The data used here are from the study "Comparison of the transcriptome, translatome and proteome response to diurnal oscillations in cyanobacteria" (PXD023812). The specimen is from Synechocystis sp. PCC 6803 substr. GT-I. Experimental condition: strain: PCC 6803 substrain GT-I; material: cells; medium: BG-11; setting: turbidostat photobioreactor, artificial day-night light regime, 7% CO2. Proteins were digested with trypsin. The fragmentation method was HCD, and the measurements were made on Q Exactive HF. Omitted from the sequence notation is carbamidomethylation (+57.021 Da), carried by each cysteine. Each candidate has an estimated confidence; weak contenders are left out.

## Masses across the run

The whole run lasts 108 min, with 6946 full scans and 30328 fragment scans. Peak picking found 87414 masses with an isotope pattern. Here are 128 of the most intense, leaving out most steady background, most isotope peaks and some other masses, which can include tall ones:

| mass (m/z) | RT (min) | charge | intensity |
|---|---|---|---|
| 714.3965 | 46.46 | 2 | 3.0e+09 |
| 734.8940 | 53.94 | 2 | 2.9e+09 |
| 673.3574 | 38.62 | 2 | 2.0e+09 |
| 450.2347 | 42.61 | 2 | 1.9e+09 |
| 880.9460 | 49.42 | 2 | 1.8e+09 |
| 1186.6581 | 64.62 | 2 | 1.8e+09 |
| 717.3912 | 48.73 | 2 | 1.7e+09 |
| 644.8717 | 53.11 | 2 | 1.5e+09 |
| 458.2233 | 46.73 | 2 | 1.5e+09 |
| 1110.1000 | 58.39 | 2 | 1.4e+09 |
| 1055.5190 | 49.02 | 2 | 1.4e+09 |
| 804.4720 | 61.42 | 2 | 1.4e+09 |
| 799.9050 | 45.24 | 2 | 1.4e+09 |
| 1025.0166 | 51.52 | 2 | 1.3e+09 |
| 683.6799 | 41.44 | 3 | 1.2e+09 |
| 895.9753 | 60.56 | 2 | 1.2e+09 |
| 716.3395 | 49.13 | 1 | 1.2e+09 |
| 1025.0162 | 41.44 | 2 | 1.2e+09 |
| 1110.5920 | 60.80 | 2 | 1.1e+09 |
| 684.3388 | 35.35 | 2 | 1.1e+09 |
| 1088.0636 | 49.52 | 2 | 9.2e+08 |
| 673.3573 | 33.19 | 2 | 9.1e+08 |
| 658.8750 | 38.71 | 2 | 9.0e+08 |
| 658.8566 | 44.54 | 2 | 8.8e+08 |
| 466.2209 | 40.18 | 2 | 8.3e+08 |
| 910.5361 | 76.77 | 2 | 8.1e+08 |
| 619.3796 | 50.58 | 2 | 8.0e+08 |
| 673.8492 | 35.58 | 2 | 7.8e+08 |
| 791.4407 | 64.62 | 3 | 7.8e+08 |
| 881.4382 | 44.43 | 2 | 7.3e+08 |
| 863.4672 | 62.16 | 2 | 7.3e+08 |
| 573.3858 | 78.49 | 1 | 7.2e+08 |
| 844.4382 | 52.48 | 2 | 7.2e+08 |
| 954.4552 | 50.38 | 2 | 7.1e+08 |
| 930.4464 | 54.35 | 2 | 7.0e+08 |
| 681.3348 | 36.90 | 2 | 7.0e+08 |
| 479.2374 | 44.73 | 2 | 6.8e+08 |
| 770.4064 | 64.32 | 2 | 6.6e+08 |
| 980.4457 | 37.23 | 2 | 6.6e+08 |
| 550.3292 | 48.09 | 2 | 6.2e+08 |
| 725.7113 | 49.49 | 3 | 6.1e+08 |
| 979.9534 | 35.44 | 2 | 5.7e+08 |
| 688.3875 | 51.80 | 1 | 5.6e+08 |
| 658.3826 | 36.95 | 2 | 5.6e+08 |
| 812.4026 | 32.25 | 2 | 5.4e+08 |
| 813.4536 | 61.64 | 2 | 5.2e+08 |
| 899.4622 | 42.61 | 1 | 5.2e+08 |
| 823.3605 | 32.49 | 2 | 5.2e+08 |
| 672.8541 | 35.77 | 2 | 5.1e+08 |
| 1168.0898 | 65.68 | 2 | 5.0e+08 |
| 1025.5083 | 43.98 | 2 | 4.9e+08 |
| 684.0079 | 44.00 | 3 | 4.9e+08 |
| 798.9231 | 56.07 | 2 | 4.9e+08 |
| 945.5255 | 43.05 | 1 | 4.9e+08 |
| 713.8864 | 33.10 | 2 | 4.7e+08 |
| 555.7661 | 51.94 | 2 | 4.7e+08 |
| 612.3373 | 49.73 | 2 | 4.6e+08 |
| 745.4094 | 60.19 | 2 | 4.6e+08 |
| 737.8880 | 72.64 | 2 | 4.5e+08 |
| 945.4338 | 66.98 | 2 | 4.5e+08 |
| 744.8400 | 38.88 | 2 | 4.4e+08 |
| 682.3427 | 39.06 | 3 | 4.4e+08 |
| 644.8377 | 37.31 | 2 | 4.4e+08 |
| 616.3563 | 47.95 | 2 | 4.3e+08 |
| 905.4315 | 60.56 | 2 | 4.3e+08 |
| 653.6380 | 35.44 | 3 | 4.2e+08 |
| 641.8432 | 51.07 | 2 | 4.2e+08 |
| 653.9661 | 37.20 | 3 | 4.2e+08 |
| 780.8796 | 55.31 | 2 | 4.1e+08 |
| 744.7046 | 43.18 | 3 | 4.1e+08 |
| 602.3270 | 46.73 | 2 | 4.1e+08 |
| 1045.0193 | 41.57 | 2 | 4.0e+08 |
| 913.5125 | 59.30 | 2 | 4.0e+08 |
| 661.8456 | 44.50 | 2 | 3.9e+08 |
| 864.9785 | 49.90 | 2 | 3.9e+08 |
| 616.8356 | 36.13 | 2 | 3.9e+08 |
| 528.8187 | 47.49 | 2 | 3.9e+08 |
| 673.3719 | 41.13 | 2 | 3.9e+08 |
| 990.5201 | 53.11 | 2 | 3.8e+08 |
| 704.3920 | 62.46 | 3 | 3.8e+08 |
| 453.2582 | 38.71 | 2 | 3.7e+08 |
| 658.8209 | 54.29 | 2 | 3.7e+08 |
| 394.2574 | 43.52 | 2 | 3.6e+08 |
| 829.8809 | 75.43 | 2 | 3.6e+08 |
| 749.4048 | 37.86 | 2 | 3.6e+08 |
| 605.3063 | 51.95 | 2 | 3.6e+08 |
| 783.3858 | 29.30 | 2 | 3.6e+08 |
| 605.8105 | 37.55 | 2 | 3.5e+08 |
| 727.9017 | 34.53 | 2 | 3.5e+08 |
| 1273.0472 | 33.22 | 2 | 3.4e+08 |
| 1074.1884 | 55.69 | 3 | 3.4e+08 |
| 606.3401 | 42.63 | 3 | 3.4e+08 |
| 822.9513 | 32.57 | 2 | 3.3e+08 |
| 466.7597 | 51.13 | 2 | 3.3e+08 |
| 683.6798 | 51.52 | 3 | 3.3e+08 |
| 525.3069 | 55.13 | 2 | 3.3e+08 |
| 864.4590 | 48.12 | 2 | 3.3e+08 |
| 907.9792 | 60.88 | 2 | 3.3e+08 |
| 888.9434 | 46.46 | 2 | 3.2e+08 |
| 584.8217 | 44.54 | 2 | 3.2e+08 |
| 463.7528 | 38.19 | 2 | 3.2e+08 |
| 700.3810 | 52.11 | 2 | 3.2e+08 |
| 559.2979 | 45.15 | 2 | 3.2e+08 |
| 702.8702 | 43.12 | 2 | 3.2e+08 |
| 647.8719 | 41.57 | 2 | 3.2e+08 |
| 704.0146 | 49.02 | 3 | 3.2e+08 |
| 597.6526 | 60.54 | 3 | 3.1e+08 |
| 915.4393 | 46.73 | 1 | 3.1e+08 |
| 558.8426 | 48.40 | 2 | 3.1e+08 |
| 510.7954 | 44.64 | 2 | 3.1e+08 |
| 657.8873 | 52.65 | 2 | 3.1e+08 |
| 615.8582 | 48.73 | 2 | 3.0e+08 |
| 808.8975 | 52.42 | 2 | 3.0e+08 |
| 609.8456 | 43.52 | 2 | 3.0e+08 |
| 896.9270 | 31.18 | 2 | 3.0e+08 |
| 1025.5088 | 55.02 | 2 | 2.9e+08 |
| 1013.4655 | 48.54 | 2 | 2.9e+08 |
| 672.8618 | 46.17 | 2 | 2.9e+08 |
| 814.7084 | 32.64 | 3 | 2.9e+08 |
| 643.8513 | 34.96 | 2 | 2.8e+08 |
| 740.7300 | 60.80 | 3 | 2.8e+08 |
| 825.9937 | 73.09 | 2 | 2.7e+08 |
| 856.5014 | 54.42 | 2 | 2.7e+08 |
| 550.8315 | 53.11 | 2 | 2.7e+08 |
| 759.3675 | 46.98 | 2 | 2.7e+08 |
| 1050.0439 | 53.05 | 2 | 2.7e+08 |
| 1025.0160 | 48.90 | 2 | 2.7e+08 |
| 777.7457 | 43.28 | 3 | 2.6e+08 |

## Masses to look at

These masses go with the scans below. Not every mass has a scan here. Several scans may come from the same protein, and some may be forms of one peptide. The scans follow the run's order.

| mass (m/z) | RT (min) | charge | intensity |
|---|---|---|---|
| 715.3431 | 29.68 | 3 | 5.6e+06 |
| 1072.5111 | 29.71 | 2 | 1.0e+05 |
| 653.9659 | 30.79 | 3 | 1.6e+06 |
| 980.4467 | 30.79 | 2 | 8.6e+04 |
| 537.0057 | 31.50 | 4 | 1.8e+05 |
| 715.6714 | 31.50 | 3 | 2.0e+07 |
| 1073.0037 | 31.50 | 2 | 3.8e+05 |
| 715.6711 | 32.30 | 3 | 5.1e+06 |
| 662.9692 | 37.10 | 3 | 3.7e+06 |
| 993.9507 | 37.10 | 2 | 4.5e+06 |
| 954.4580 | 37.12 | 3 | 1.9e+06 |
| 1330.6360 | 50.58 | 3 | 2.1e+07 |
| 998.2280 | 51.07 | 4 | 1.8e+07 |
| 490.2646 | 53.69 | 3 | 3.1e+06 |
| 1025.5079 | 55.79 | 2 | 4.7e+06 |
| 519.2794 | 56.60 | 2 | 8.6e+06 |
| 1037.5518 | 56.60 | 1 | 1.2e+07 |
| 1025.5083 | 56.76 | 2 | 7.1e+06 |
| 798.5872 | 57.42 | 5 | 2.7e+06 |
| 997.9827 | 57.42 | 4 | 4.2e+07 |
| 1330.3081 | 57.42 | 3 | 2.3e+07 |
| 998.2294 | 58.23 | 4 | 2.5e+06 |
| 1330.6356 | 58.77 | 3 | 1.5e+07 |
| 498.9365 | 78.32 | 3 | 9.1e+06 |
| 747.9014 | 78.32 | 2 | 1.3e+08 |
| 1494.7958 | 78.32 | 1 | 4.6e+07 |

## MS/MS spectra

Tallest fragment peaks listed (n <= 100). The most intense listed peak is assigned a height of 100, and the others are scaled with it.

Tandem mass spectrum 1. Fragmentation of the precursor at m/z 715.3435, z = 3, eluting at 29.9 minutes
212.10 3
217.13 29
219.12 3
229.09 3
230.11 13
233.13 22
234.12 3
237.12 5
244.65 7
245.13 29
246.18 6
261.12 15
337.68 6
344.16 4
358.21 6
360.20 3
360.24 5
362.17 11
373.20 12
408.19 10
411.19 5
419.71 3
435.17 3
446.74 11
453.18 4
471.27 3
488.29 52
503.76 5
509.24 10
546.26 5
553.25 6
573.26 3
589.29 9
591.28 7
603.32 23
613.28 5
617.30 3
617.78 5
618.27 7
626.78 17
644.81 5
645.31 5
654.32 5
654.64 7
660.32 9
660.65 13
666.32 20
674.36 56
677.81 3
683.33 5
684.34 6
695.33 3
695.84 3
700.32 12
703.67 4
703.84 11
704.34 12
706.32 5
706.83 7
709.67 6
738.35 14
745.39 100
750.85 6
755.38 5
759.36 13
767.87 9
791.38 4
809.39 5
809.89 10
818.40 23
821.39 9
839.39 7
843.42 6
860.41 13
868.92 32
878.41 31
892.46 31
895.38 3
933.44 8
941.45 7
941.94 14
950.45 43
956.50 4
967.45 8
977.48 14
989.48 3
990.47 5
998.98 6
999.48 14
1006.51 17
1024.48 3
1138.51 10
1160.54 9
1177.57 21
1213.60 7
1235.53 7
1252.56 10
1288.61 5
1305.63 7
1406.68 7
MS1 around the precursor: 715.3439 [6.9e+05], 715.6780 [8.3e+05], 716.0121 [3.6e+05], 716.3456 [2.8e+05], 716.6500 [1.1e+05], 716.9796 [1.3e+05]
Proposed peptide: FPYTTQTQGNNFAADQRGK (near certain, 99%)
Peak identities:
360.24	y3
488.29	y4
244.65	y4(2+)
603.32	y5
674.36	y6
337.68	y6(2+)
745.39	y7
373.20	y7(2+)
892.46	y8
446.74	y8(2+)
1006.51	y9
503.76	y9(2+)
1177.57	y11
589.29	y11(2+)
1305.63	y12
1406.68	y13
703.84	y13(2+)
767.87	y14(2+)
818.40	y15(2+)
868.92	y16(2+)
950.45	y17(2+)
998.98	y18(2+)
666.32	y18(3+)
245.13	b2
408.19	b3
509.24	b4
738.35	b6
839.39	b7
967.45	b8
1024.48	b9
1138.51	b10
1252.56	b11
471.27	y4-17
989.48	y9-17
1160.54	y11-17
1288.61	y12-17
644.81	y12-17(2+)
695.33	y13-17(2+)
759.36	y14-17(2+)
809.39	y15-18(2+)
809.89	y15-17(2+)
860.41	y16-17(2+)
941.45	y17-18(2+)
941.94	y17-17(2+)
821.39	b7-18
1235.53	b11-17
217.13	a2
709.67	parent-17(3+)
212.10	int TQ-18
229.09	int NN
230.11	int TQ
233.13	int PY-28
261.12	int PY
344.16	int PYT-18
362.17	int PYT
591.28	int PYTTQ
645.31	y12-17(2+) M+1
704.34	y13(2+) M+1
999.48	y18(2+) M+1

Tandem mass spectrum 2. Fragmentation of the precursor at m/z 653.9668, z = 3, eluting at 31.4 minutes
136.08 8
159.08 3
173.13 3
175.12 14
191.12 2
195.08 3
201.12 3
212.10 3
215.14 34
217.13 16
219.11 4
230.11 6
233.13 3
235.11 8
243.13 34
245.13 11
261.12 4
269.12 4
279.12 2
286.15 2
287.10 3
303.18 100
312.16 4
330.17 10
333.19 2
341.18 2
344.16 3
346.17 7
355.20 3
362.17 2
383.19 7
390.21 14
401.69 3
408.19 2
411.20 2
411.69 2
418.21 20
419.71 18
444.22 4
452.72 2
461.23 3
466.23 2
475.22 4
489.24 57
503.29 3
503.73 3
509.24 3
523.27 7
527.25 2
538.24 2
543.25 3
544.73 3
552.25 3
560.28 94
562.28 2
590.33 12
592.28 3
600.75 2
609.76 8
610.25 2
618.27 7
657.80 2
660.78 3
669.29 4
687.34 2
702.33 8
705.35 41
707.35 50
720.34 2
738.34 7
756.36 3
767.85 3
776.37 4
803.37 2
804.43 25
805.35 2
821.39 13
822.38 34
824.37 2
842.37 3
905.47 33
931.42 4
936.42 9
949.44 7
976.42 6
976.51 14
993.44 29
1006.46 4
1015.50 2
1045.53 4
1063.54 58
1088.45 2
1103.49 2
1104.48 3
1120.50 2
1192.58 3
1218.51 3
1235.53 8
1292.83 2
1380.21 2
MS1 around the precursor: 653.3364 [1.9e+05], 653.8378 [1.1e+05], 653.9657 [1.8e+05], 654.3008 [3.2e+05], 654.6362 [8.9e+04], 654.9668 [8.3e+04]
Against scan 1, this peptide measures about 184.13 Da lighter. Shared peaks include scan 1's b2, b3, b4 and b6. Shifted by that mass, divided by the ion's charge: scan 1's y9 to 822.38 (y7 here), y9(2+) to 411.69 (y7(2+) here), y11 to 993.44 (y9 here).
Proposed peptide: FPYTTQTQGNN[Deamidated]FAADQR (near certain, 98%)
Peak identities:
175.12	y1
303.18	y2
418.21	y3
489.24	y4
560.28	y5
707.35	y6
822.38	y7
411.69	y7(2+)
936.42	y8
993.44	y9
245.13	b2
408.19	b3
509.24	b4
738.34	b6
286.15	y2-17
543.25	y5-17
805.35	y7-17
976.42	y9-17
1103.49	y10-18
552.25	y10-18(2+)
767.85	y14-18(2+)
592.28	b5-18
720.34	b6-18
821.39	b7-18
949.44	b8-18
1006.46	b9-18
1120.50	b10-18
1235.53	b11-18
217.13	a2
191.12	int FA-28
212.10	int TQ-18
219.11	int FA
230.11	int TQ
233.13	int PY-28
261.12	int PY
287.10	int GNN[Deamidated]
344.16	int PYT-18
362.17	int PYT
136.08	imm(Y)

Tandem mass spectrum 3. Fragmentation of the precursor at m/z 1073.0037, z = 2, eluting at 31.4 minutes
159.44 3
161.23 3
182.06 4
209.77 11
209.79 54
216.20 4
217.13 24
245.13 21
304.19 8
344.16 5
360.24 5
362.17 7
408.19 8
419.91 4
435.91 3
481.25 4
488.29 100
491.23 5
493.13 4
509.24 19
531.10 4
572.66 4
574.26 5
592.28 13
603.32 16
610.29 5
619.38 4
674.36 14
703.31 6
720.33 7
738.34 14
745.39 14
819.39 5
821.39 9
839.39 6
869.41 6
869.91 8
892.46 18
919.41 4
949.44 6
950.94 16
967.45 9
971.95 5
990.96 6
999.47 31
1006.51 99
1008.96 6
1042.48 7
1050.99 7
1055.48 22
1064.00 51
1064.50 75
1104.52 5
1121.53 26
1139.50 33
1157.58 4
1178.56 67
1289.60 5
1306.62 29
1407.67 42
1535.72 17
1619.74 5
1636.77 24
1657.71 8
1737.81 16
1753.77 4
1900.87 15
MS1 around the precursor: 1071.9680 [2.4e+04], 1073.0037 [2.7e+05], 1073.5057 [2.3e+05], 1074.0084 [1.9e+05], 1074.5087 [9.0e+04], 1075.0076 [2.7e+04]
Relative to scan 1, this peptide measures about 0.98 Da heavier. The peaks in common include that scan's b8, y3, y4, y5, y6, y7, y8 and y9. Shifted by that mass, divided by the ion's charge: scan 1's b10 to 1139.50, y11 to 1178.56, y12 to 1306.62, y13 to 1407.67, y16(2+) to 869.41.
Proposed peptide: FPYTTQTQGN[Deamidated]NFAADQRGK (near certain, 99%)
Peak identities:
360.24	y3
488.29	y4
603.32	y5
674.36	y6
745.39	y7
892.46	y8
1006.51	y9
1121.53	y10
1178.56	y11
1306.62	y12
1407.67	y13
1535.72	y14
1636.77	y15
1737.81	y16
869.41	y16(2+)
1900.87	y17
950.94	y17(2+)
999.47	y18(2+)
245.13	b2
408.19	b3
509.24	b4
610.29	b5
738.34	b6
839.39	b7
967.45	b8
1139.50	b10
1657.71	b15
1104.52	y10-17
1289.60	y12-17
1619.74	y15-17
491.23	b4-18
592.28	b5-18
720.33	b6-18
821.39	b7-18
949.44	b8-18
217.13	a2
481.25	a4
1064.00	parent-18(2+)
1064.50	parent-17(2+)
344.16	int PYT-18
362.17	int PYT
869.91	y16(2+) M+1

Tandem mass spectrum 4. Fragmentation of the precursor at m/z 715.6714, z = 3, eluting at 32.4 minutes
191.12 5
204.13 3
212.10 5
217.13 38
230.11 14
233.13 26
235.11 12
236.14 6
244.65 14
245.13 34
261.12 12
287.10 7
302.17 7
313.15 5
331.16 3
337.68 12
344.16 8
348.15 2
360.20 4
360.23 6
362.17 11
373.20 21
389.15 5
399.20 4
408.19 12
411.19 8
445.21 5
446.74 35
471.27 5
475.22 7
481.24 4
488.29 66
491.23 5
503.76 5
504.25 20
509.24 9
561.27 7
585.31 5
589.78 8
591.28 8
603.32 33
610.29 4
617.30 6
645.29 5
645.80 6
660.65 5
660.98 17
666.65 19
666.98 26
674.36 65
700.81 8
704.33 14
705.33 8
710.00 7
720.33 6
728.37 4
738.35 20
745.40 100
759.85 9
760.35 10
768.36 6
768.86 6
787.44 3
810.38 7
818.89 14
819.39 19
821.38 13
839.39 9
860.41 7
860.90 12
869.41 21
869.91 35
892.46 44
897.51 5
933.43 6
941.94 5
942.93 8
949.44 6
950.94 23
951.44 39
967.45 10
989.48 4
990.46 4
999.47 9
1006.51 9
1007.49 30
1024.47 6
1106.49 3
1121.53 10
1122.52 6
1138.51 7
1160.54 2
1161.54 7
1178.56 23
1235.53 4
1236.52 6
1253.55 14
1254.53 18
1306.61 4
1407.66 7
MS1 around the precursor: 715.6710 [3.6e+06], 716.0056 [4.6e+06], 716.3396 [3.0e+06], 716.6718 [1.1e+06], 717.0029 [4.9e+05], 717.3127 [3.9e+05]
Same neutral mass as scan 3, in a different charge state. A modification may sit on another residue here, which would move the fragments between the two sites. Recurring here: scan 3's y8, y10, y11, y12, y13, y16(2+), y17(2+) and y18(2+).
Proposed peptide: FPYTTQTQGNN[Deamidated]FAADQRGK (very likely, 90%) or FPYTTQTQGN[Deamidated]NFAADQRGK (long shot, 10%)
The fragments leave the site open.
Peak identities, assuming the first:
204.13	y2
360.23	y3
488.29	y4
244.65	y4(2+)
603.32	y5
302.17	y5(2+)
674.36	y6
337.68	y6(2+)
745.40	y7
373.20	y7(2+)
892.46	y8
446.74	y8(2+)
1007.49	y9
504.25	y9(2+)
1121.53	y10
561.27	y10(2+)
1178.56	y11
589.78	y11(2+)
1306.61	y12
1407.66	y13
704.33	y13(2+)
768.36	y14(2+)
818.89	y15(2+)
869.41	y16(2+)
950.94	y17(2+)
999.47	y18(2+)
666.65	y18(3+)
245.13	b2
408.19	b3
509.24	b4
610.29	b5
738.35	b6
839.39	b7
967.45	b8
1024.47	b9
1138.51	b10
1253.55	b11
471.27	y4-17
236.14	y4-17(2+)
585.31	y5-18
728.37	y7-17
989.48	y9-18
990.46	y9-17
1160.54	y11-18
1161.54	y11-17
645.29	y12-17(2+)
759.85	y14-17(2+)
810.38	y15-17(2+)
860.41	y16-18(2+)
860.90	y16-17(2+)
941.94	y17-18(2+)
491.23	b4-18
720.33	b6-18
821.38	b7-18
949.44	b8-18
1235.53	b11-18
1236.52	b11-17
217.13	a2
481.24	a4
710.00	parent-17(3+)
212.10	int TQ-18
230.11	int TQ
233.13	int PY-28
261.12	int PY
287.10	int GNN[Deamidated]
313.15	int TTQ-18
331.16	int TTQ
344.16	int PYT-18
362.17	int PYT
591.28	int PYTTQ
645.80	y12-17(2+) M+1
666.98	y18(3+) M+1
760.35	y14-17(2+) M+1
768.86	y14(2+) M+1
819.39	y15(2+) M+1
869.91	y16(2+) M+1
951.44	y17(2+) M+1

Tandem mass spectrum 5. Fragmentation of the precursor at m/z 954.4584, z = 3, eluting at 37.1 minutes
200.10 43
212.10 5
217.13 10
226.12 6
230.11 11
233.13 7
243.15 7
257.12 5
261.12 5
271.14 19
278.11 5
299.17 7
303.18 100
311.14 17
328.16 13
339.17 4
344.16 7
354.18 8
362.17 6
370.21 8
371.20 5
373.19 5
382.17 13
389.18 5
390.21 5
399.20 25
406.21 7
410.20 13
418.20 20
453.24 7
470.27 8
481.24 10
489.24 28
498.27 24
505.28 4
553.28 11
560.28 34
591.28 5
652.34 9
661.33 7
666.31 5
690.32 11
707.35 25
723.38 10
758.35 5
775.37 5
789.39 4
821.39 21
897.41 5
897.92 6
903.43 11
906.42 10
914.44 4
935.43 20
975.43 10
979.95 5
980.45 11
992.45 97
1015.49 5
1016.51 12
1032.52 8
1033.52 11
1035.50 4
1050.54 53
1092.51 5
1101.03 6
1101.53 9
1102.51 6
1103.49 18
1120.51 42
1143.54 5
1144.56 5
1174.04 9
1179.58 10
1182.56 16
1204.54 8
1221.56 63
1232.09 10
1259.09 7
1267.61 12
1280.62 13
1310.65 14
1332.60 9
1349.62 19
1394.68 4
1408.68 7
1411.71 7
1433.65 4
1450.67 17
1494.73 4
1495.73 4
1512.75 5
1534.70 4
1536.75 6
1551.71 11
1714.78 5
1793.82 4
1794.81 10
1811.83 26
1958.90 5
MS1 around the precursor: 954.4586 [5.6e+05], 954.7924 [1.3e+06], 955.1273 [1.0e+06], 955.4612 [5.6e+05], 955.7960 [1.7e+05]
Relative to scan 2, the neutral mass is about 901.47 Da heavier. The peaks in common include scan 2's y2, y3, y4, y5 and y6.
Proposed peptide: GAAQAVYNKFPYTTQTQGNNFAADQR (near certain, 99%)
Peak identities:
303.18	y2
418.20	y3
489.24	y4
560.28	y5
707.35	y6
354.18	y6(2+)
821.39	y7
935.43	y8
992.45	y9
1120.51	y10
1221.56	y11
1349.62	y12
1450.67	y13
1551.71	y14
1714.78	y15
1811.83	y16
906.42	y16(2+)
1958.90	y17
979.95	y17(2+)
1101.03	y19(2+)
1182.56	y20(2+)
1232.09	y21(2+)
1267.61	y22(2+)
200.10	b3
328.16	b4
399.20	b5
498.27	b6
661.33	b7
775.37	b8
1050.54	b10
1310.65	b12
1411.71	b13
1512.75	b14
690.32	y6-17
975.43	y9-17
1102.51	y10-18
1103.49	y10-17
1204.54	y11-17
1332.60	y12-17
666.31	y12-18(2+)
1433.65	y13-17
1534.70	y14-17
1793.82	y16-18
1794.81	y16-17
897.41	y16-18(2+)
1092.51	y19-17(2+)
1174.04	y20-17(2+)
1259.09	y22-17(2+)
311.14	b4-17
382.17	b5-17
481.24	b6-17
758.35	b8-17
1032.52	b10-18
1033.52	b10-17
1394.68	b13-17
1494.73	b14-18
1495.73	b14-17
371.20	a5
470.27	a6
212.10	int TQ-18
230.11	int TQ
233.13	int PY-28
243.15	int NK
261.12	int PY
271.14	int AAQ
278.11	int YN
299.17	int QAV
344.16	int PYT-18
362.17	int PYT
370.21	int AQAV
390.21	int NKF
406.21	int YNK
505.28	int VYNK
553.28	int YNKF
591.28	int PYTTQ
897.92	y16-18(2+) M+1
1101.53	y19(2+) M+1

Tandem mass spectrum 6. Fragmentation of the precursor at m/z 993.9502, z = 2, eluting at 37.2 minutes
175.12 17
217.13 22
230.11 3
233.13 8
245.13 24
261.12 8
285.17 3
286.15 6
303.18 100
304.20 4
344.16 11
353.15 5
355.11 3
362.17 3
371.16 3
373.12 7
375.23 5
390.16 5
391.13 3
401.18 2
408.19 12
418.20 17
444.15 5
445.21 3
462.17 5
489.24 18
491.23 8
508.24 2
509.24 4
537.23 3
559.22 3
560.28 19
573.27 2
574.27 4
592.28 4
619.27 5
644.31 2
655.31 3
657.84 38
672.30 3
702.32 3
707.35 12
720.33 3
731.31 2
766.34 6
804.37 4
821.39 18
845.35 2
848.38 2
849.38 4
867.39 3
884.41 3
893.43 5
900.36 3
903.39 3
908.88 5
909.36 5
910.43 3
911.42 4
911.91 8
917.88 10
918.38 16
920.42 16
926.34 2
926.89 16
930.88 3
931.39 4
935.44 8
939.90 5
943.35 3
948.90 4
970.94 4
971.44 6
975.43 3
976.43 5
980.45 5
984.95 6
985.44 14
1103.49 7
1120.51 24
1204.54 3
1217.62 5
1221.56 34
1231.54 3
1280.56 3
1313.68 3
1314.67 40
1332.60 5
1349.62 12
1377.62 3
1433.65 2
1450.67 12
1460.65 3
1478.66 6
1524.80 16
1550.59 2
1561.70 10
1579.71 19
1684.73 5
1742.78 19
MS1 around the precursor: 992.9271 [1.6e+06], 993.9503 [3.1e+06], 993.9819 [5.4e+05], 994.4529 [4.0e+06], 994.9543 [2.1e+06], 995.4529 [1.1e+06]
Against scan 2, this peptide measures about 27.01 Da heavier. Shared peaks include scan 2's b3, b4, y1, y2, y3, y4, y5 and y6.
Proposed peptide: FPYTT[Formyl]QTQGNNFAADQR (very likely, 85%) or something unlisted (long shot, 15%)
Peak identities:
175.12	y1
303.18	y2
418.20	y3
489.24	y4
560.28	y5
707.35	y6
821.39	y7
935.44	y8
1120.51	y10
1221.56	y11
1349.62	y12
1478.66	y13
1579.71	y14
1742.78	y15
920.42	y16(2+)
245.13	b2
408.19	b3
509.24	b4
766.34	b6
867.39	b7
1280.56	b11
1684.73	b15
285.17	y2-18
286.15	y2-17
401.18	y3-17
804.37	y7-17
975.43	y9-17
1103.49	y10-17
1204.54	y11-17
1332.60	y12-17
1460.65	y13-18
1561.70	y14-18
911.42	y16-18(2+)
911.91	y16-17(2+)
491.23	b4-18
849.38	b7-18
217.13	a2
984.95	parent-18(2+)
985.44	parent-17(2+)
230.11	int QT
233.13	int PY-28
261.12	int PY
344.16	int PYT-18
362.17	int PYT
619.27	int PYTT[Formyl]Q

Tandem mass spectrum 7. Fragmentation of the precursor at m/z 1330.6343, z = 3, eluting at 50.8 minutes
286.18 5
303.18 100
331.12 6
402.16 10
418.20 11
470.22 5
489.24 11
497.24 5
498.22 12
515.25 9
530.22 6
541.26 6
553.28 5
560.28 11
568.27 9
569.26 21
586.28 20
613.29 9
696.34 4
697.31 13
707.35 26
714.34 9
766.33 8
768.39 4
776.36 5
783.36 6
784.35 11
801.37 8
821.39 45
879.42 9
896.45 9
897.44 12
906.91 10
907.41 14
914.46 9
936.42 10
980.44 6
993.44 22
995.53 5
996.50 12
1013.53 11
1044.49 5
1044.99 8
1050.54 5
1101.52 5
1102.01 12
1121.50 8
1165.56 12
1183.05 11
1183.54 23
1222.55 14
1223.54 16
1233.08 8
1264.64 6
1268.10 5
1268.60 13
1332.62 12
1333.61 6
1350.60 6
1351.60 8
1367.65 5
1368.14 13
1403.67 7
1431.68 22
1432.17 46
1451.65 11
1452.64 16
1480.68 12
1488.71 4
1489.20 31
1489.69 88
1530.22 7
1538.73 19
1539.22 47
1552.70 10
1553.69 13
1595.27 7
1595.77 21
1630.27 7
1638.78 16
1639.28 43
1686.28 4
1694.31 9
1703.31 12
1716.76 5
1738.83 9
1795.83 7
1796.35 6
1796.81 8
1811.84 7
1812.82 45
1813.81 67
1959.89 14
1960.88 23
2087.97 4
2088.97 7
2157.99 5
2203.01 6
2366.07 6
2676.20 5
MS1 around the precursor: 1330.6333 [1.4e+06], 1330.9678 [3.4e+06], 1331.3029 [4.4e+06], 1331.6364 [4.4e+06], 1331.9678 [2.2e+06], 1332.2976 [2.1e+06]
Compared with scan 2, this peptide measures about 2030.00 Da heavier. The peaks in common include that scan's y2, y3, y4, y5, y6, y8 and y9.
Proposed peptide: ALTDNAQSLVNGAAQAVYN[Deamidated]KFPYTTQTQGN[Deamidated]NFAADQR (very likely, 85%) or ALTDNAQSLVNGAAQAVYNKFPYTTQ[Deamidated]TQGN[Deamidated]NFAADQR (long shot, 10%)
The fragments leave the site open.
Peak identities, assuming the first:
303.18	y2
418.20	y3
489.24	y4
560.28	y5
707.35	y6
821.39	y7
936.42	y8
993.44	y9
1121.50	y10
1222.55	y11
1350.60	y12
1451.65	y13
1552.70	y14
1812.82	y16
906.91	y16(2+)
1959.89	y17
980.44	y17(2+)
2087.97	y18
1044.49	y18(2+)
2203.01	y19
1102.01	y19(2+)
2366.07	y20
1183.54	y20(2+)
1233.08	y21(2+)
1268.60	y22(2+)
1332.62	y23(2+)
1368.14	y24(2+)
1403.67	y25(2+)
1432.17	y26(2+)
1489.20	y27(2+)
1538.73	y28(2+)
1595.27	y29(2+)
1638.78	y30(2+)
286.18	b3
515.25	b5
586.28	b6
714.34	b7
801.37	b8
914.46	b9
1013.53	b10
1480.68	y27-17(2+)
1530.22	y28-17(2+)
1630.27	y30-17(2+)
1694.31	y31-17(2+)
497.24	b5-18
498.22	b5-17
568.27	b6-18
569.26	b6-17
696.34	b7-18
697.31	b7-17
783.36	b8-18
784.35	b8-17
896.45	b9-18
897.44	b9-17
996.50	b10-17
331.12	int TDN
402.16	int TDNA
907.41	y16(2+) M+1
1044.99	y18(2+) M+1
1351.60	y12 M+1
1452.64	y13 M+1
1489.69	y27(2+) M+1
1539.22	y28(2+) M+1
1553.69	y14 M+1
1595.77	y29(2+) M+1
1639.28	y30(2+) M+1
1813.81	y16 M+1
1960.88	y17 M+1
2088.97	y18 M+1

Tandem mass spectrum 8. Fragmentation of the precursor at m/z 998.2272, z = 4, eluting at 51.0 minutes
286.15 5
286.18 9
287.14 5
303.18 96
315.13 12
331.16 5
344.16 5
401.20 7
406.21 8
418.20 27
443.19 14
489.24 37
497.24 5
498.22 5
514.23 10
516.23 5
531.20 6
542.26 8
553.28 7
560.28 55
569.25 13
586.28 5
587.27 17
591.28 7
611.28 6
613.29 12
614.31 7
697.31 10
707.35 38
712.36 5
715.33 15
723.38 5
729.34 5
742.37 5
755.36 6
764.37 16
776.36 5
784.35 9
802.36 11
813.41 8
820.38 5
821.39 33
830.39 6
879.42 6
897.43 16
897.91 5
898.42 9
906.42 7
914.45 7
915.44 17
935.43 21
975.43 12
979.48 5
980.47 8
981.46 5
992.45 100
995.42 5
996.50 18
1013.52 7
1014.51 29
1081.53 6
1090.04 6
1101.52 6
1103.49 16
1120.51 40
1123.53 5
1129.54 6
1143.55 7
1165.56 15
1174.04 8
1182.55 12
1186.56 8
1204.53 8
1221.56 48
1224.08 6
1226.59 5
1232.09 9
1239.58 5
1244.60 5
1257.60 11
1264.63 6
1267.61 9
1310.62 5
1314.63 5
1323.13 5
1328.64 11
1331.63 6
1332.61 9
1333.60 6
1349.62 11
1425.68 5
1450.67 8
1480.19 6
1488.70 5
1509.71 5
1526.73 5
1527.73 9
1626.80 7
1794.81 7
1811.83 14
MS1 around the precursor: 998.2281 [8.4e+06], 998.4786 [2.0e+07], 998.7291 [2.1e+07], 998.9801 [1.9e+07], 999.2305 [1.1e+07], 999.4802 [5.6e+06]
Same neutral mass as scan 7, at another charge and at about the same time. A modification may sit on another residue here, which would move the fragments between the two sites. Recurring here: scan 7's b3, y2, y3, y4, y5, y6 and y7.
Proposed peptide: ALTDN[Deamidated]AQSLVN[Deamidated]GAAQAVYNKFPYTTQTQGNNFAADQR (very likely, 95%)
Peak identities:
303.18	y2
418.20	y3
489.24	y4
560.28	y5
707.35	y6
821.39	y7
935.43	y8
992.45	y9
1120.51	y10
1221.56	y11
611.28	y11(2+)
1349.62	y12
1450.67	y13
776.36	y14(2+)
1811.83	y16
906.42	y16(2+)
1182.55	y20(2+)
1232.09	y21(2+)
1267.61	y22(2+)
1331.63	y23(2+)
1488.70	y27(2+)
980.47	y36(4+)
286.18	b3
401.20	b4
516.23	b5
587.27	b6
715.33	b7
802.36	b8
915.44	b9
1014.51	b10
1129.54	b11
1186.56	b12
1257.60	b13
1328.64	b14
1527.73	b16
1626.80	b17
1090.04	b21(2+)
286.15	y2-17
975.43	y9-17
1103.49	y10-17
1204.53	y11-17
1794.81	y16-17
897.91	y16-17(2+)
1174.04	y20-17(2+)
1323.13	y23-17(2+)
1480.19	y27-17(2+)
498.22	b5-18
569.25	b6-18
697.31	b7-18
784.35	b8-18
897.43	b9-18
898.42	b9-17
996.50	b10-18
1239.58	b13-18
1310.62	b14-18
1509.71	b16-18
1081.53	b21-17(2+)
287.14	int AQS
315.13	int N[Deamidated]AQ
331.16	int TTQ
406.21	int YNK
553.28	int YNKF
591.28	int PYTTQ

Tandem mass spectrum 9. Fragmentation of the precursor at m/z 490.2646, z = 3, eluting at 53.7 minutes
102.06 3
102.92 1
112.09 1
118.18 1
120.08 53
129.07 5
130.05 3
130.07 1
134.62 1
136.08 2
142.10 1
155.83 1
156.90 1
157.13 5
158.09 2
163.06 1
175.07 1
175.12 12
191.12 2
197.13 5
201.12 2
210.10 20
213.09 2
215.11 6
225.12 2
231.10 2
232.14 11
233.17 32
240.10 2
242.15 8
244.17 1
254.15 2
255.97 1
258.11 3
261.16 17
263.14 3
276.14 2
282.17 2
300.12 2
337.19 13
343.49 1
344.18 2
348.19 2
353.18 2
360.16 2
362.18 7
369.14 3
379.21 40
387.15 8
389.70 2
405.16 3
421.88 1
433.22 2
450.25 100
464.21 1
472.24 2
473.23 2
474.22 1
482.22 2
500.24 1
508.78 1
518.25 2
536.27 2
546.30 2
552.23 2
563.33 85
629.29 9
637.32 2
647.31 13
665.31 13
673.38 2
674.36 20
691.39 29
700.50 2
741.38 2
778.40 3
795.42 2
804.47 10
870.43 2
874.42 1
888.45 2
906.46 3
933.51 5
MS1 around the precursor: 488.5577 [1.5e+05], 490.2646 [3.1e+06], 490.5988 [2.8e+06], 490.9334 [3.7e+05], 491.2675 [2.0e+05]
Proposed peptide: FLSSTELQIAFGR (near certain, 99%)
Peak identities:
175.12	y1
232.14	y2
379.21	y3
450.25	y4
563.33	y5
282.17	y5(2+)
691.39	y6
804.47	y7
933.51	y8
261.16	b2
348.19	b3
536.27	b5
665.31	b6
778.40	b7
906.46	b8
158.09	y1-17
215.11	y2-17
362.18	y3-17
433.22	y4-17
546.30	y5-17
674.36	y6-17
508.78	y9-18(2+)
647.31	b6-18
888.45	b8-18
233.17	a2
637.32	a6
175.07	int SS
201.12	int LS
213.09	int TE-18
231.10	int TE
242.15	int LQ
276.14	int AFG
344.18	int TEL
405.16	int SSTE
472.24	int TELQ
102.06	imm(E)
112.09	imm(R-17)
120.08	imm(F)

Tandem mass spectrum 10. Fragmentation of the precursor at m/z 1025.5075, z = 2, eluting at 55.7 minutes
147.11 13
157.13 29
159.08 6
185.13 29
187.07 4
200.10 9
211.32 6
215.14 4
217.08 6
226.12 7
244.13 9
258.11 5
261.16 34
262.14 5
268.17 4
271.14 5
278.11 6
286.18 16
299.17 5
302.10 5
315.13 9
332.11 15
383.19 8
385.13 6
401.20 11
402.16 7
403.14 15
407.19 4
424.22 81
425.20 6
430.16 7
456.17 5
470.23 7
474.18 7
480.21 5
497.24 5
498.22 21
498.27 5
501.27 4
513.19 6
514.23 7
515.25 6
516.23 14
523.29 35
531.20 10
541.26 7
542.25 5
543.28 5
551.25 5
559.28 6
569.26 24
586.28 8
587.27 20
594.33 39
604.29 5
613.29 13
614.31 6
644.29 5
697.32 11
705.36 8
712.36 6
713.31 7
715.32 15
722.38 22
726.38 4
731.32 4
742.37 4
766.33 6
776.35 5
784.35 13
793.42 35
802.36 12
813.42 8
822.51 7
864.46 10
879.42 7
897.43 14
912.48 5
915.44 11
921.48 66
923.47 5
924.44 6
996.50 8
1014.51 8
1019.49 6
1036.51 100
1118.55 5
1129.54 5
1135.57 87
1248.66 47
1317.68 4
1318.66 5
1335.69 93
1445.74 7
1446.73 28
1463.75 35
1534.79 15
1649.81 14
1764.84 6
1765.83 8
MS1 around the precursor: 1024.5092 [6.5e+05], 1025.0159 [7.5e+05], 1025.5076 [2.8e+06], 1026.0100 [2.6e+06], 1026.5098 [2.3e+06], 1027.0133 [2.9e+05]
Relative to scan 8, this peptide measures about 1939.88 Da lighter. The peaks in common include that scan's b4, b5, b6, b7, b8, b9, b10 and b11.
Proposed peptide: ALTDN[Deamidated]AQSLVN[Deamidated]GAAQAVYNK (near certain, 98%)
Peak identities:
147.11	y1
261.16	y2
424.22	y3
523.29	y4
594.33	y5
722.38	y6
793.42	y7
864.46	y8
921.48	y9
1036.51	y10
1135.57	y11
1248.66	y12
1335.69	y13
1463.75	y14
1534.79	y15
1649.81	y16
1764.84	y17
185.13	b2
286.18	b3
401.20	b4
516.23	b5
587.27	b6
715.32	b7
802.36	b8
915.44	b9
1014.51	b10
1129.54	b11
244.13	y2-17
407.19	y3-17
705.36	y6-17
1019.49	y10-17
1118.55	y11-17
1317.68	y13-18
1318.66	y13-17
1445.74	y14-18
1446.73	y14-17
924.44	y18-18(2+)
268.17	b3-18
383.19	b4-18
498.22	b5-18
569.26	b6-18
697.32	b7-18
784.35	b8-18
897.43	b9-18
996.50	b10-18
157.13	a2
559.28	a6
159.08	int N[Deamidated]A-28
187.07	int N[Deamidated]A
200.10	int AQ
215.14	int LT
217.08	int TD
271.14	int AAQ
278.11	int YN
299.17	int QAV
302.10	int DN[Deamidated]A
315.13	int N[Deamidated]AQ
332.11	int TDN[Deamidated]
402.16	int N[Deamidated]AQS
403.14	int TDN[Deamidated]A
430.16	int DN[Deamidated]AQ
1765.83	y17 M+1

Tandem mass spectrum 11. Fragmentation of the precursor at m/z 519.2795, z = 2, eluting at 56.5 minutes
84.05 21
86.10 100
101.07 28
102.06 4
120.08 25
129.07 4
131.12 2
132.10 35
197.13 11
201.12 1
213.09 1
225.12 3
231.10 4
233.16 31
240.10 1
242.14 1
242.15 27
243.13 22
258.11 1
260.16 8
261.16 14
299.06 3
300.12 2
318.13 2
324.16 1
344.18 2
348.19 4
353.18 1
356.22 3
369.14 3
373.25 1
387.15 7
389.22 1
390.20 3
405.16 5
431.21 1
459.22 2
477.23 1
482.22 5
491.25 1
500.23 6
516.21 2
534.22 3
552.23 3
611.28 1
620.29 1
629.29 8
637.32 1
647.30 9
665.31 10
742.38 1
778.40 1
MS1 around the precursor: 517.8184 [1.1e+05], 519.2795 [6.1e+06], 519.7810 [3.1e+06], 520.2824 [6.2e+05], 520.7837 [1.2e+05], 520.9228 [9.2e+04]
Relative to scan 9, the neutral mass is about 431.23 Da lighter. The peaks in common include that scan's b2, b3, b6 and b7. Shifted by that mass: scan 9's y5 to 132.10 (y1 here), y6 to 260.16 (y2 here), y7 to 373.25 (y3 here).
Proposed peptide: FLSSTELQI (near certain, 98%)
Peak identities:
132.10	y1
260.16	y2
373.25	y3
261.16	b2
348.19	b3
665.31	b6
778.40	b7
242.15	y2-18
243.13	y2-17
356.22	y3-17
647.30	b6-18
233.16	a2
637.32	a6
201.12	int LS
213.09	int TE-18
231.10	int TE
300.12	int STE-18
318.13	int STE
344.18	int TEL
405.16	int SSTE
431.21	int STEL
84.05	imm(E-18)
86.10	imm(L/I)
101.07	imm(Q)
102.06	imm(E)
120.08	imm(F)

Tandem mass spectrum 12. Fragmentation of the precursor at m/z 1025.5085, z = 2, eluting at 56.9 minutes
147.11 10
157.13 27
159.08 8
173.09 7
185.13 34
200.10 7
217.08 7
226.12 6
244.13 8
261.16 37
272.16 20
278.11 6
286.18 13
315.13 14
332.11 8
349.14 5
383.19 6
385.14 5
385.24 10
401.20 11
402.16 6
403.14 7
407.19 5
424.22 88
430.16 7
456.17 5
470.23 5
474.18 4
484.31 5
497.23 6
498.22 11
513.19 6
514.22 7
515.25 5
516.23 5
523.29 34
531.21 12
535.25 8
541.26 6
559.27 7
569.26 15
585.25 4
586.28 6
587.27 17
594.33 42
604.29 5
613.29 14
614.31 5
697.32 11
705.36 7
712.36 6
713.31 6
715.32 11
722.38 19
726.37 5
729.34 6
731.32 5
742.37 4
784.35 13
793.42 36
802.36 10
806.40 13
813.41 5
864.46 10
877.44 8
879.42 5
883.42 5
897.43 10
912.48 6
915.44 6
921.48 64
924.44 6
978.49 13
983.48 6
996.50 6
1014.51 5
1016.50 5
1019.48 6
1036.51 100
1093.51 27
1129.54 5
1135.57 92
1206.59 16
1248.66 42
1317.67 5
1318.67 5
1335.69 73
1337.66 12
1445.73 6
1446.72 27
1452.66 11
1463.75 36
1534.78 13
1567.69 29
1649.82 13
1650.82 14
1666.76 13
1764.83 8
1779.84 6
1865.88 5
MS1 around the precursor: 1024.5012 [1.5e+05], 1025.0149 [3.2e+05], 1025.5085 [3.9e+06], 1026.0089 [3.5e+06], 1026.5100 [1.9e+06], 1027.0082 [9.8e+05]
The same precursor as scan 10. The peaks in common include scan 10's y10, y11, y12, y13, y14, y15, y16 and y17.
Proposed peptide: ALTDN[Deamidated]AQSLVN[Deamidated]GAAQAVYNK (very likely, 95%)
Peak identities:
147.11	y1
261.16	y2
424.22	y3
523.29	y4
594.33	y5
722.38	y6
793.42	y7
864.46	y8
921.48	y9
1036.51	y10
1135.57	y11
1248.66	y12
1335.69	y13
1463.75	y14
1534.78	y15
1649.82	y16
1764.83	y17
1865.88	y18
185.13	b2
286.18	b3
401.20	b4
516.23	b5
587.27	b6
715.32	b7
802.36	b8
915.44	b9
1014.51	b10
1129.54	b11
244.13	y2-17
407.19	y3-17
705.36	y6-17
1019.48	y10-17
1317.67	y13-18
1318.67	y13-17
1445.73	y14-18
1446.72	y14-17
924.44	y18-18(2+)
383.19	b4-18
498.22	b5-18
569.26	b6-18
697.32	b7-18
784.35	b8-18
897.43	b9-18
996.50	b10-18
157.13	a2
559.27	a6
1016.50	parent-18(2+)
200.10	int AQ
217.08	int TD
278.11	int YN
315.13	int N[Deamidated]AQ
332.11	int TDN[Deamidated]
402.16	int N[Deamidated]AQS
403.14	int TDN[Deamidated]A
430.16	int DN[Deamidated]AQ
1650.82	y16 M+1

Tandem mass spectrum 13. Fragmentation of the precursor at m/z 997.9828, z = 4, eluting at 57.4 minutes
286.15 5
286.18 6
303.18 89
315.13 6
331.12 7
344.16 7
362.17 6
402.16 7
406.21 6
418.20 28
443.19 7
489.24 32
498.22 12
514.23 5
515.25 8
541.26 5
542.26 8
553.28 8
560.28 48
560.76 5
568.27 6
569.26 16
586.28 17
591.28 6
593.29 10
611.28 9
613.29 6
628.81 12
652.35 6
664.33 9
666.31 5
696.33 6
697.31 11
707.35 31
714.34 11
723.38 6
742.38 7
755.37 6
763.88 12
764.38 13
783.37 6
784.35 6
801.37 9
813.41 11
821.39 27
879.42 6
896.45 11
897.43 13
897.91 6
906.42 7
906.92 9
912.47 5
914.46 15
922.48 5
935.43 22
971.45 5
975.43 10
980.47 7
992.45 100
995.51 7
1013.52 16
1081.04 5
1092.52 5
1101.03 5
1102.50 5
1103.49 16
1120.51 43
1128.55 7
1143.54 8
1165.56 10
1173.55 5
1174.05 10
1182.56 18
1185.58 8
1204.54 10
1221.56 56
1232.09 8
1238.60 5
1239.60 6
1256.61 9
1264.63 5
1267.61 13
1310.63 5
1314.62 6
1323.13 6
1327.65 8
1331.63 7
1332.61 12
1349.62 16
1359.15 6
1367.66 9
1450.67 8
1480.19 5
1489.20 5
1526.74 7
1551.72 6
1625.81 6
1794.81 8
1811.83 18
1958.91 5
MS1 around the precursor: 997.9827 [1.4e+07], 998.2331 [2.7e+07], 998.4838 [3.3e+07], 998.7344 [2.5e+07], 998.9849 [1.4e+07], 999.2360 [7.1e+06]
Relative to scan 8, the neutral mass is about 0.98 Da lighter. Recurring here: scan 8's y12, y13, y16, y16(2+), y20(2+), y21(2+), y22(2+) and y23(2+). Shifted by that mass: scan 8's b5 to 515.25, b6 to 586.28, b7 to 714.34, b8 to 801.37, b9 to 914.46.
Proposed peptide: ALTDNAQSLVN[Deamidated]GAAQAVYNKFPYTTQTQGNNFAADQR (near certain, 98%)
Peak identities:
303.18	y2
418.20	y3
489.24	y4
560.28	y5
707.35	y6
821.39	y7
935.43	y8
992.45	y9
1120.51	y10
560.76	y10(2+)
1221.56	y11
611.28	y11(2+)
1349.62	y12
1450.67	y13
1551.72	y14
1811.83	y16
906.42	y16(2+)
1958.91	y17
696.33	y18(3+)
1101.03	y19(2+)
1182.56	y20(2+)
1232.09	y21(2+)
1267.61	y22(2+)
1331.63	y23(2+)
286.18	b3
515.25	b5
586.28	b6
714.34	b7
801.37	b8
914.46	b9
1013.52	b10
1128.55	b11
1185.58	b12
1256.61	b13
1327.65	b14
1526.74	b16
1625.81	b17
286.15	y2-17
975.43	y9-17
1102.50	y10-18
1103.49	y10-17
1204.54	y11-17
666.31	y12-18(2+)
1794.81	y16-17
897.91	y16-17(2+)
971.45	y17-17(2+)
1173.55	y20-18(2+)
1174.05	y20-17(2+)
1323.13	y23-17(2+)
1480.19	y27-17(2+)
498.22	b5-17
568.27	b6-18
569.26	b6-17
697.31	b7-17
783.37	b8-18
784.35	b8-17
896.45	b9-18
897.43	b9-17
1238.60	b13-18
1239.60	b13-17
1310.63	b14-17
1081.04	b21-17(2+)
315.13	int ADQ
331.12	int TDN
344.16	int PYT-18
362.17	int PYT
402.16	int TDNA
406.21	int YNK
553.28	int YNKF
591.28	int PYTTQ
906.92	y16(2+) M+1

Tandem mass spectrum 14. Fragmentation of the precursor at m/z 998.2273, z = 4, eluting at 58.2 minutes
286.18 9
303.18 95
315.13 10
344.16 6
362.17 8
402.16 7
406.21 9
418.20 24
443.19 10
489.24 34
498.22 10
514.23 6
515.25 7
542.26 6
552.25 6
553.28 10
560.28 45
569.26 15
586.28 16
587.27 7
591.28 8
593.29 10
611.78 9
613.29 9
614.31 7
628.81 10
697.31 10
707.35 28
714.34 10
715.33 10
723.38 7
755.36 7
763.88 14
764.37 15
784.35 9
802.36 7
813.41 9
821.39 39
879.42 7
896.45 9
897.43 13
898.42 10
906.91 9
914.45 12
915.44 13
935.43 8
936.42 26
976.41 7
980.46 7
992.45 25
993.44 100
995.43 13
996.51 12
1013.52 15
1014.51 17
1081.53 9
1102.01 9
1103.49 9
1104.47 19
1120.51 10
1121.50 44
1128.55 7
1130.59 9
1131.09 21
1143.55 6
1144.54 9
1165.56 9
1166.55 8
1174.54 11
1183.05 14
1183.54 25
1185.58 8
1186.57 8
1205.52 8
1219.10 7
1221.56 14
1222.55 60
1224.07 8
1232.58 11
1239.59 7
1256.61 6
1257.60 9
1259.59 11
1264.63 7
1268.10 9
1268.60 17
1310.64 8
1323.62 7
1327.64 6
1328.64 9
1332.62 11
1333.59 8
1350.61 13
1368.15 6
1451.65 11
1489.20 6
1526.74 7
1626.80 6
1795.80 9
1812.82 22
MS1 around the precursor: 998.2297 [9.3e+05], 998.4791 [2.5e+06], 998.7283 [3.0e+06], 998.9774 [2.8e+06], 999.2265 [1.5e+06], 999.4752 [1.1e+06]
Proposed peptide: ALTDNAQ[Deamidated]SLVNGAAQAVYNKFPYTTQTQGN[Deamidated]NFAADQR (toss-up, 40%) or ALTDN[Deamidated]AQSLVNGAAQAVYNKFPYTTQTQGN[Deamidated]NFAADQR (long shot, 20%) or ALTDNAQSLVN[Deamidated]GAAQAVYNKFPYTTQTQGN[Deamidated]NFAADQR (long shot, 5%) or something unlisted (long shot, 35%)
The fragments leave the site open.
Peak identities, assuming the first:
303.18	y2
418.20	y3
489.24	y4
560.28	y5
707.35	y6
821.39	y7
936.42	y8
993.44	y9
1121.50	y10
1222.55	y11
611.78	y11(2+)
1350.61	y12
1451.65	y13
1812.82	y16
906.91	y16(2+)
1183.05	y20(2+)
1232.58	y21(2+)
1268.10	y22(2+)
286.18	b3
515.25	b5
586.28	b6
715.33	b7
802.36	b8
915.44	b9
1014.51	b10
1128.55	b11
1185.58	b12
1256.61	b13
1327.64	b14
1526.74	b16
976.41	y9-17
1103.49	y10-18
1104.47	y10-17
552.25	y10-18(2+)
1205.52	y11-17
1333.59	y12-17
1795.80	y16-17
1174.54	y20-17(2+)
1224.07	y21-17(2+)
1259.59	y22-17(2+)
1323.62	y23-17(2+)
498.22	b5-17
569.26	b6-17
697.31	b7-18
784.35	b8-18
897.43	b9-18
898.42	b9-17
996.51	b10-18
1239.59	b13-17
1310.64	b14-17
315.13	int NAQ[Deamidated]
344.16	int PYT-18
362.17	int PYT
402.16	int TDNA
406.21	int YNK
553.28	int YNKF
591.28	int PYTTQ
1183.54	y20(2+) M+1
1268.60	y22(2+) M+1
1328.64	b14 M+1

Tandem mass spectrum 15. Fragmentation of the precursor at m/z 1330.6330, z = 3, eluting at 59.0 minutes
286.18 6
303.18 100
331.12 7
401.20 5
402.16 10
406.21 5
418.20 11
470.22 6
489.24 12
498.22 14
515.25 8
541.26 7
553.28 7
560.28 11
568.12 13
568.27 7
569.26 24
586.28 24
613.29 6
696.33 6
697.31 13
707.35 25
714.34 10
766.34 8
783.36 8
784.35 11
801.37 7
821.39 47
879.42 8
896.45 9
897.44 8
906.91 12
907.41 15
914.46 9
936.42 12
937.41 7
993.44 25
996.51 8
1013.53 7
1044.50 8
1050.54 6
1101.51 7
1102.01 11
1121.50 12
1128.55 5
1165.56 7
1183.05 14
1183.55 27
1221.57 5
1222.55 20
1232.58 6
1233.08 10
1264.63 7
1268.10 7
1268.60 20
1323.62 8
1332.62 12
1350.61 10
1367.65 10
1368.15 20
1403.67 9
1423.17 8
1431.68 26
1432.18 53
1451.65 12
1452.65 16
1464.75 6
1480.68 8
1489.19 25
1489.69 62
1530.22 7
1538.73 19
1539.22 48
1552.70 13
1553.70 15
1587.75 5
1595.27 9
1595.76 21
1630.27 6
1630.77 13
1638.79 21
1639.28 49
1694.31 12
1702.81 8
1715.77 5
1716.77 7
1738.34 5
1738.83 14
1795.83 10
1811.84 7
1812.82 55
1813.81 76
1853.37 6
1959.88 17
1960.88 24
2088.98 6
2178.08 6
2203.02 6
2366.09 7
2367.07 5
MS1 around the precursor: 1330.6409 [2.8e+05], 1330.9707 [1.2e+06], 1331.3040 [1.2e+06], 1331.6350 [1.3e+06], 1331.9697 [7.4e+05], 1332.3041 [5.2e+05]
Same neutral mass as scan 8, in a different charge state, but 8 min later. A modification may sit on another residue here, which would move the fragments between the two sites. Shared peaks include scan 8's b3, b4, y2, y3, y4, y5, y6 and y7.
Proposed peptide: ALTDNAQSLVN[Deamidated]GAAQAVYNKFPYTTQTQGN[Deamidated]NFAADQR (likely, 65%) or ALTDNAQSLVNGAAQAVYN[Deamidated]KFPYTTQTQGN[Deamidated]NFAADQR (long shot, 20%) or ALTDNAQSLVNGAAQ[Deamidated]AVYNKFPYTTQTQGN[Deamidated]NFAADQR (long shot, 5%)
The fragments leave the site open.
Peak identities, assuming the first:
303.18	y2
418.20	y3
489.24	y4
560.28	y5
707.35	y6
821.39	y7
936.42	y8
993.44	y9
1121.50	y10
1222.55	y11
1350.61	y12
1451.65	y13
1552.70	y14
1715.77	y15
1812.82	y16
906.91	y16(2+)
1959.88	y17
1044.50	y18(2+)
1101.51	y19(2+)
1183.05	y20(2+)
1232.58	y21(2+)
1268.10	y22(2+)
1367.65	y24(2+)
1431.68	y26(2+)
1489.19	y27(2+)
1538.73	y28(2+)
1595.27	y29(2+)
1638.79	y30(2+)
1702.81	y31(2+)
1738.34	y32(2+)
286.18	b3
401.20	b4
515.25	b5
586.28	b6
714.34	b7
801.37	b8
914.46	b9
1013.53	b10
1128.55	b11
2178.08	b21
1323.62	y23-17(2+)
1423.17	y26-17(2+)
1480.68	y27-17(2+)
1530.22	y28-17(2+)
1630.27	y30-17(2+)
1694.31	y31-17(2+)
498.22	b5-17
568.27	b6-18
569.26	b6-17
696.33	b7-18
697.31	b7-17
783.36	b8-18
784.35	b8-17
896.45	b9-18
897.44	b9-17
331.12	int TDN
402.16	int TDNA
406.21	int YNK
553.28	int YNKF
907.41	y16(2+) M+1
1102.01	y19(2+) M+1
1183.55	y20(2+) M+1
1233.08	y21(2+) M+1
1368.15	y24(2+) M+1
1432.18	y26(2+) M+1
1452.65	y13 M+1
1489.69	y27(2+) M+1
1539.22	y28(2+) M+1
1553.70	y14 M+1
1595.76	y29(2+) M+1
1630.77	y30-17(2+) M+1
1639.28	y30(2+) M+1
1716.77	y15 M+1
1738.83	y32(2+) M+1
1813.81	y16 M+1
1960.88	y17 M+1

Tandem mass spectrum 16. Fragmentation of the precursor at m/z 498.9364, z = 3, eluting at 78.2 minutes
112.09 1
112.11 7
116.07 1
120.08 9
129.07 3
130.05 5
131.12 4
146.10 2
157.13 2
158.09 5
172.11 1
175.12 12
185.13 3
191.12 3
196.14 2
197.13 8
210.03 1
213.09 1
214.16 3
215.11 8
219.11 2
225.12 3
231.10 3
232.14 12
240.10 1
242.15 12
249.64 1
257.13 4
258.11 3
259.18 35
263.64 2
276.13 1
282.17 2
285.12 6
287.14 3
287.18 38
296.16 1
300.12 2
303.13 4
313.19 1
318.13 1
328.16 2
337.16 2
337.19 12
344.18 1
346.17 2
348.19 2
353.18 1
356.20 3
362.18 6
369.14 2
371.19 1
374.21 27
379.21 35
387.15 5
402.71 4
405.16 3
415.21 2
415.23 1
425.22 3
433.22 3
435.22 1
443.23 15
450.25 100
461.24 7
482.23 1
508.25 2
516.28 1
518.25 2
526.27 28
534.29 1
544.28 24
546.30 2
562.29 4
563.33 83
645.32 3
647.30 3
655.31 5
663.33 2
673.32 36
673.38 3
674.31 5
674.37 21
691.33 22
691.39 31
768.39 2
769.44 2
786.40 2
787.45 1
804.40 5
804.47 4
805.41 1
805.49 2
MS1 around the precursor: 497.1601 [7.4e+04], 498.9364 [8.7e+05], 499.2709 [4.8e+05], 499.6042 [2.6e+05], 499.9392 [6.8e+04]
Against scan 9, the neutral mass is about 26.02 Da heavier. Recurring here: scan 9's y1, y2, y3, y4, y5, y5(2+), y6 and y7. Moved by the same mass: scan 9's b2 to 287.18, b3 to 374.21, b5 to 562.29, b6 to 691.33.
Proposed peptide: [Delta:H(2)C(2)]-FLSSTELQIAFGR (very likely, 90%)
Peak identities:
175.12	y1
232.14	y2
379.21	y3
450.25	y4
563.33	y5
282.17	y5(2+)
691.39	y6
804.47	y7
287.18	b2
374.21	b3
461.24	b4
562.29	b5
691.33	b6
158.09	y1-17
215.11	y2-17
362.18	y3-17
433.22	y4-17
546.30	y5-17
787.45	y7-17
356.20	b3-18
443.23	b4-18
544.28	b5-18
673.32	b6-18
786.40	b7-18
146.10	a1
259.18	a2
534.29	a5
663.33	a6
157.13	int IA-28
185.13	int IA
191.12	int AF-28
213.09	int TE-18
214.16	int LQ-28
219.11	int AF
231.10	int TE
242.15	int LQ
276.13	int AFG
300.12	int STE-18
313.19	int QIA
318.13	int STE
344.18	int TEL
353.18	int ELQ-18
371.19	int ELQ
405.16	int SSTE
112.09	imm(R-17)
120.08	imm(F)

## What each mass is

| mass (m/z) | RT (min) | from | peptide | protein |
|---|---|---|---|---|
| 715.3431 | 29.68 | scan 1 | FPYTTQTQGNNFAADQRGK | cpcA |
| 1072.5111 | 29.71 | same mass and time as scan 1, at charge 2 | FPYTTQTQGNNFAADQRGK | cpcA |
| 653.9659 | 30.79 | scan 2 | FPYTTQTQGNN[Deamidated]FAADQR | cpcA |
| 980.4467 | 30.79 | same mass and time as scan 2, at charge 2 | FPYTTQTQGNN[Deamidated]FAADQR | cpcA |
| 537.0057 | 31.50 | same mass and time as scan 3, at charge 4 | FPYTTQTQGN[Deamidated]NFAADQRGK | cpcA |
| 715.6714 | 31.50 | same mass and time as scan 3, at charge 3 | FPYTTQTQGN[Deamidated]NFAADQRGK | cpcA |
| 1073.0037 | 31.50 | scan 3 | FPYTTQTQGN[Deamidated]NFAADQRGK | cpcA |
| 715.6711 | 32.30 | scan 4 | FPYTTQTQGNN[Deamidated]FAADQRGK (site uncertain) | cpcA |
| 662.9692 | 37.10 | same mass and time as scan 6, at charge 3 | FPYTT[Formyl]QTQGNNFAADQR | cpcA |
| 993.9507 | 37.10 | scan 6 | FPYTT[Formyl]QTQGNNFAADQR | cpcA |
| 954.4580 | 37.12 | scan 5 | GAAQAVYNKFPYTTQTQGNNFAADQR | cpcA |
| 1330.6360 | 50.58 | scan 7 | ALTDNAQSLVNGAAQAVYN[Deamidated]KFPYTTQTQGN[Deamidated]NFAADQR (site uncertain) | cpcA |
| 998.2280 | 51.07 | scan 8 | ALTDN[Deamidated]AQSLVN[Deamidated]GAAQAVYNKFPYTTQTQGNNFAADQR | cpcA |
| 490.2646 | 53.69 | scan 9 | FLSSTELQIAFGR | cpcA |
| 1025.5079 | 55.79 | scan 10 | ALTDN[Deamidated]AQSLVN[Deamidated]GAAQAVYNK | cpcA |
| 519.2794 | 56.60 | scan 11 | FLSSTELQI | cpcA |
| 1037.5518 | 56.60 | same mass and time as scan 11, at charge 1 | FLSSTELQI | cpcA |
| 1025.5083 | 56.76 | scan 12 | ALTDN[Deamidated]AQSLVN[Deamidated]GAAQAVYNK | cpcA |
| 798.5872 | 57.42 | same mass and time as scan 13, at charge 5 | ALTDNAQSLVN[Deamidated]GAAQAVYNKFPYTTQTQGNNFAADQR | cpcA |
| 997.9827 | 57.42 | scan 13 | ALTDNAQSLVN[Deamidated]GAAQAVYNKFPYTTQTQGNNFAADQR | cpcA |
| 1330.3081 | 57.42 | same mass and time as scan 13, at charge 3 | ALTDNAQSLVN[Deamidated]GAAQAVYNKFPYTTQTQGNNFAADQR | cpcA |
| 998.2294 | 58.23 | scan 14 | ALTDNAQ[Deamidated]SLVNGAAQAVYNKFPYTTQTQGN[Deamidated]NFAADQR (only a guess) | cpcA, if the peptide is right |
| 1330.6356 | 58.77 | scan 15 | ALTDNAQSLVN[Deamidated]GAAQAVYNKFPYTTQTQGN[Deamidated]NFAADQR (site uncertain) | cpcA |
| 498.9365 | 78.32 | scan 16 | [Delta:H(2)C(2)]-FLSSTELQIAFGR | cpcA |
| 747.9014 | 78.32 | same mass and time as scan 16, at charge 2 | [Delta:H(2)C(2)]-FLSSTELQIAFGR | cpcA |
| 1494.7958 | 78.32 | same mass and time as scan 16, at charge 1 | [Delta:H(2)C(2)]-FLSSTELQIAFGR | cpcA |

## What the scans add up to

- Scans 1, 2, 3, 4, 5, 6, 7, 8, 9, 10, 11, 12, 13, 15 and 16: 7 peptides of C-phycocyanin alpha subunit (cpcA, Q54715). These scans cover residues 18-30 and 43-81 of its 162 residues. Scan 14 may belong here too.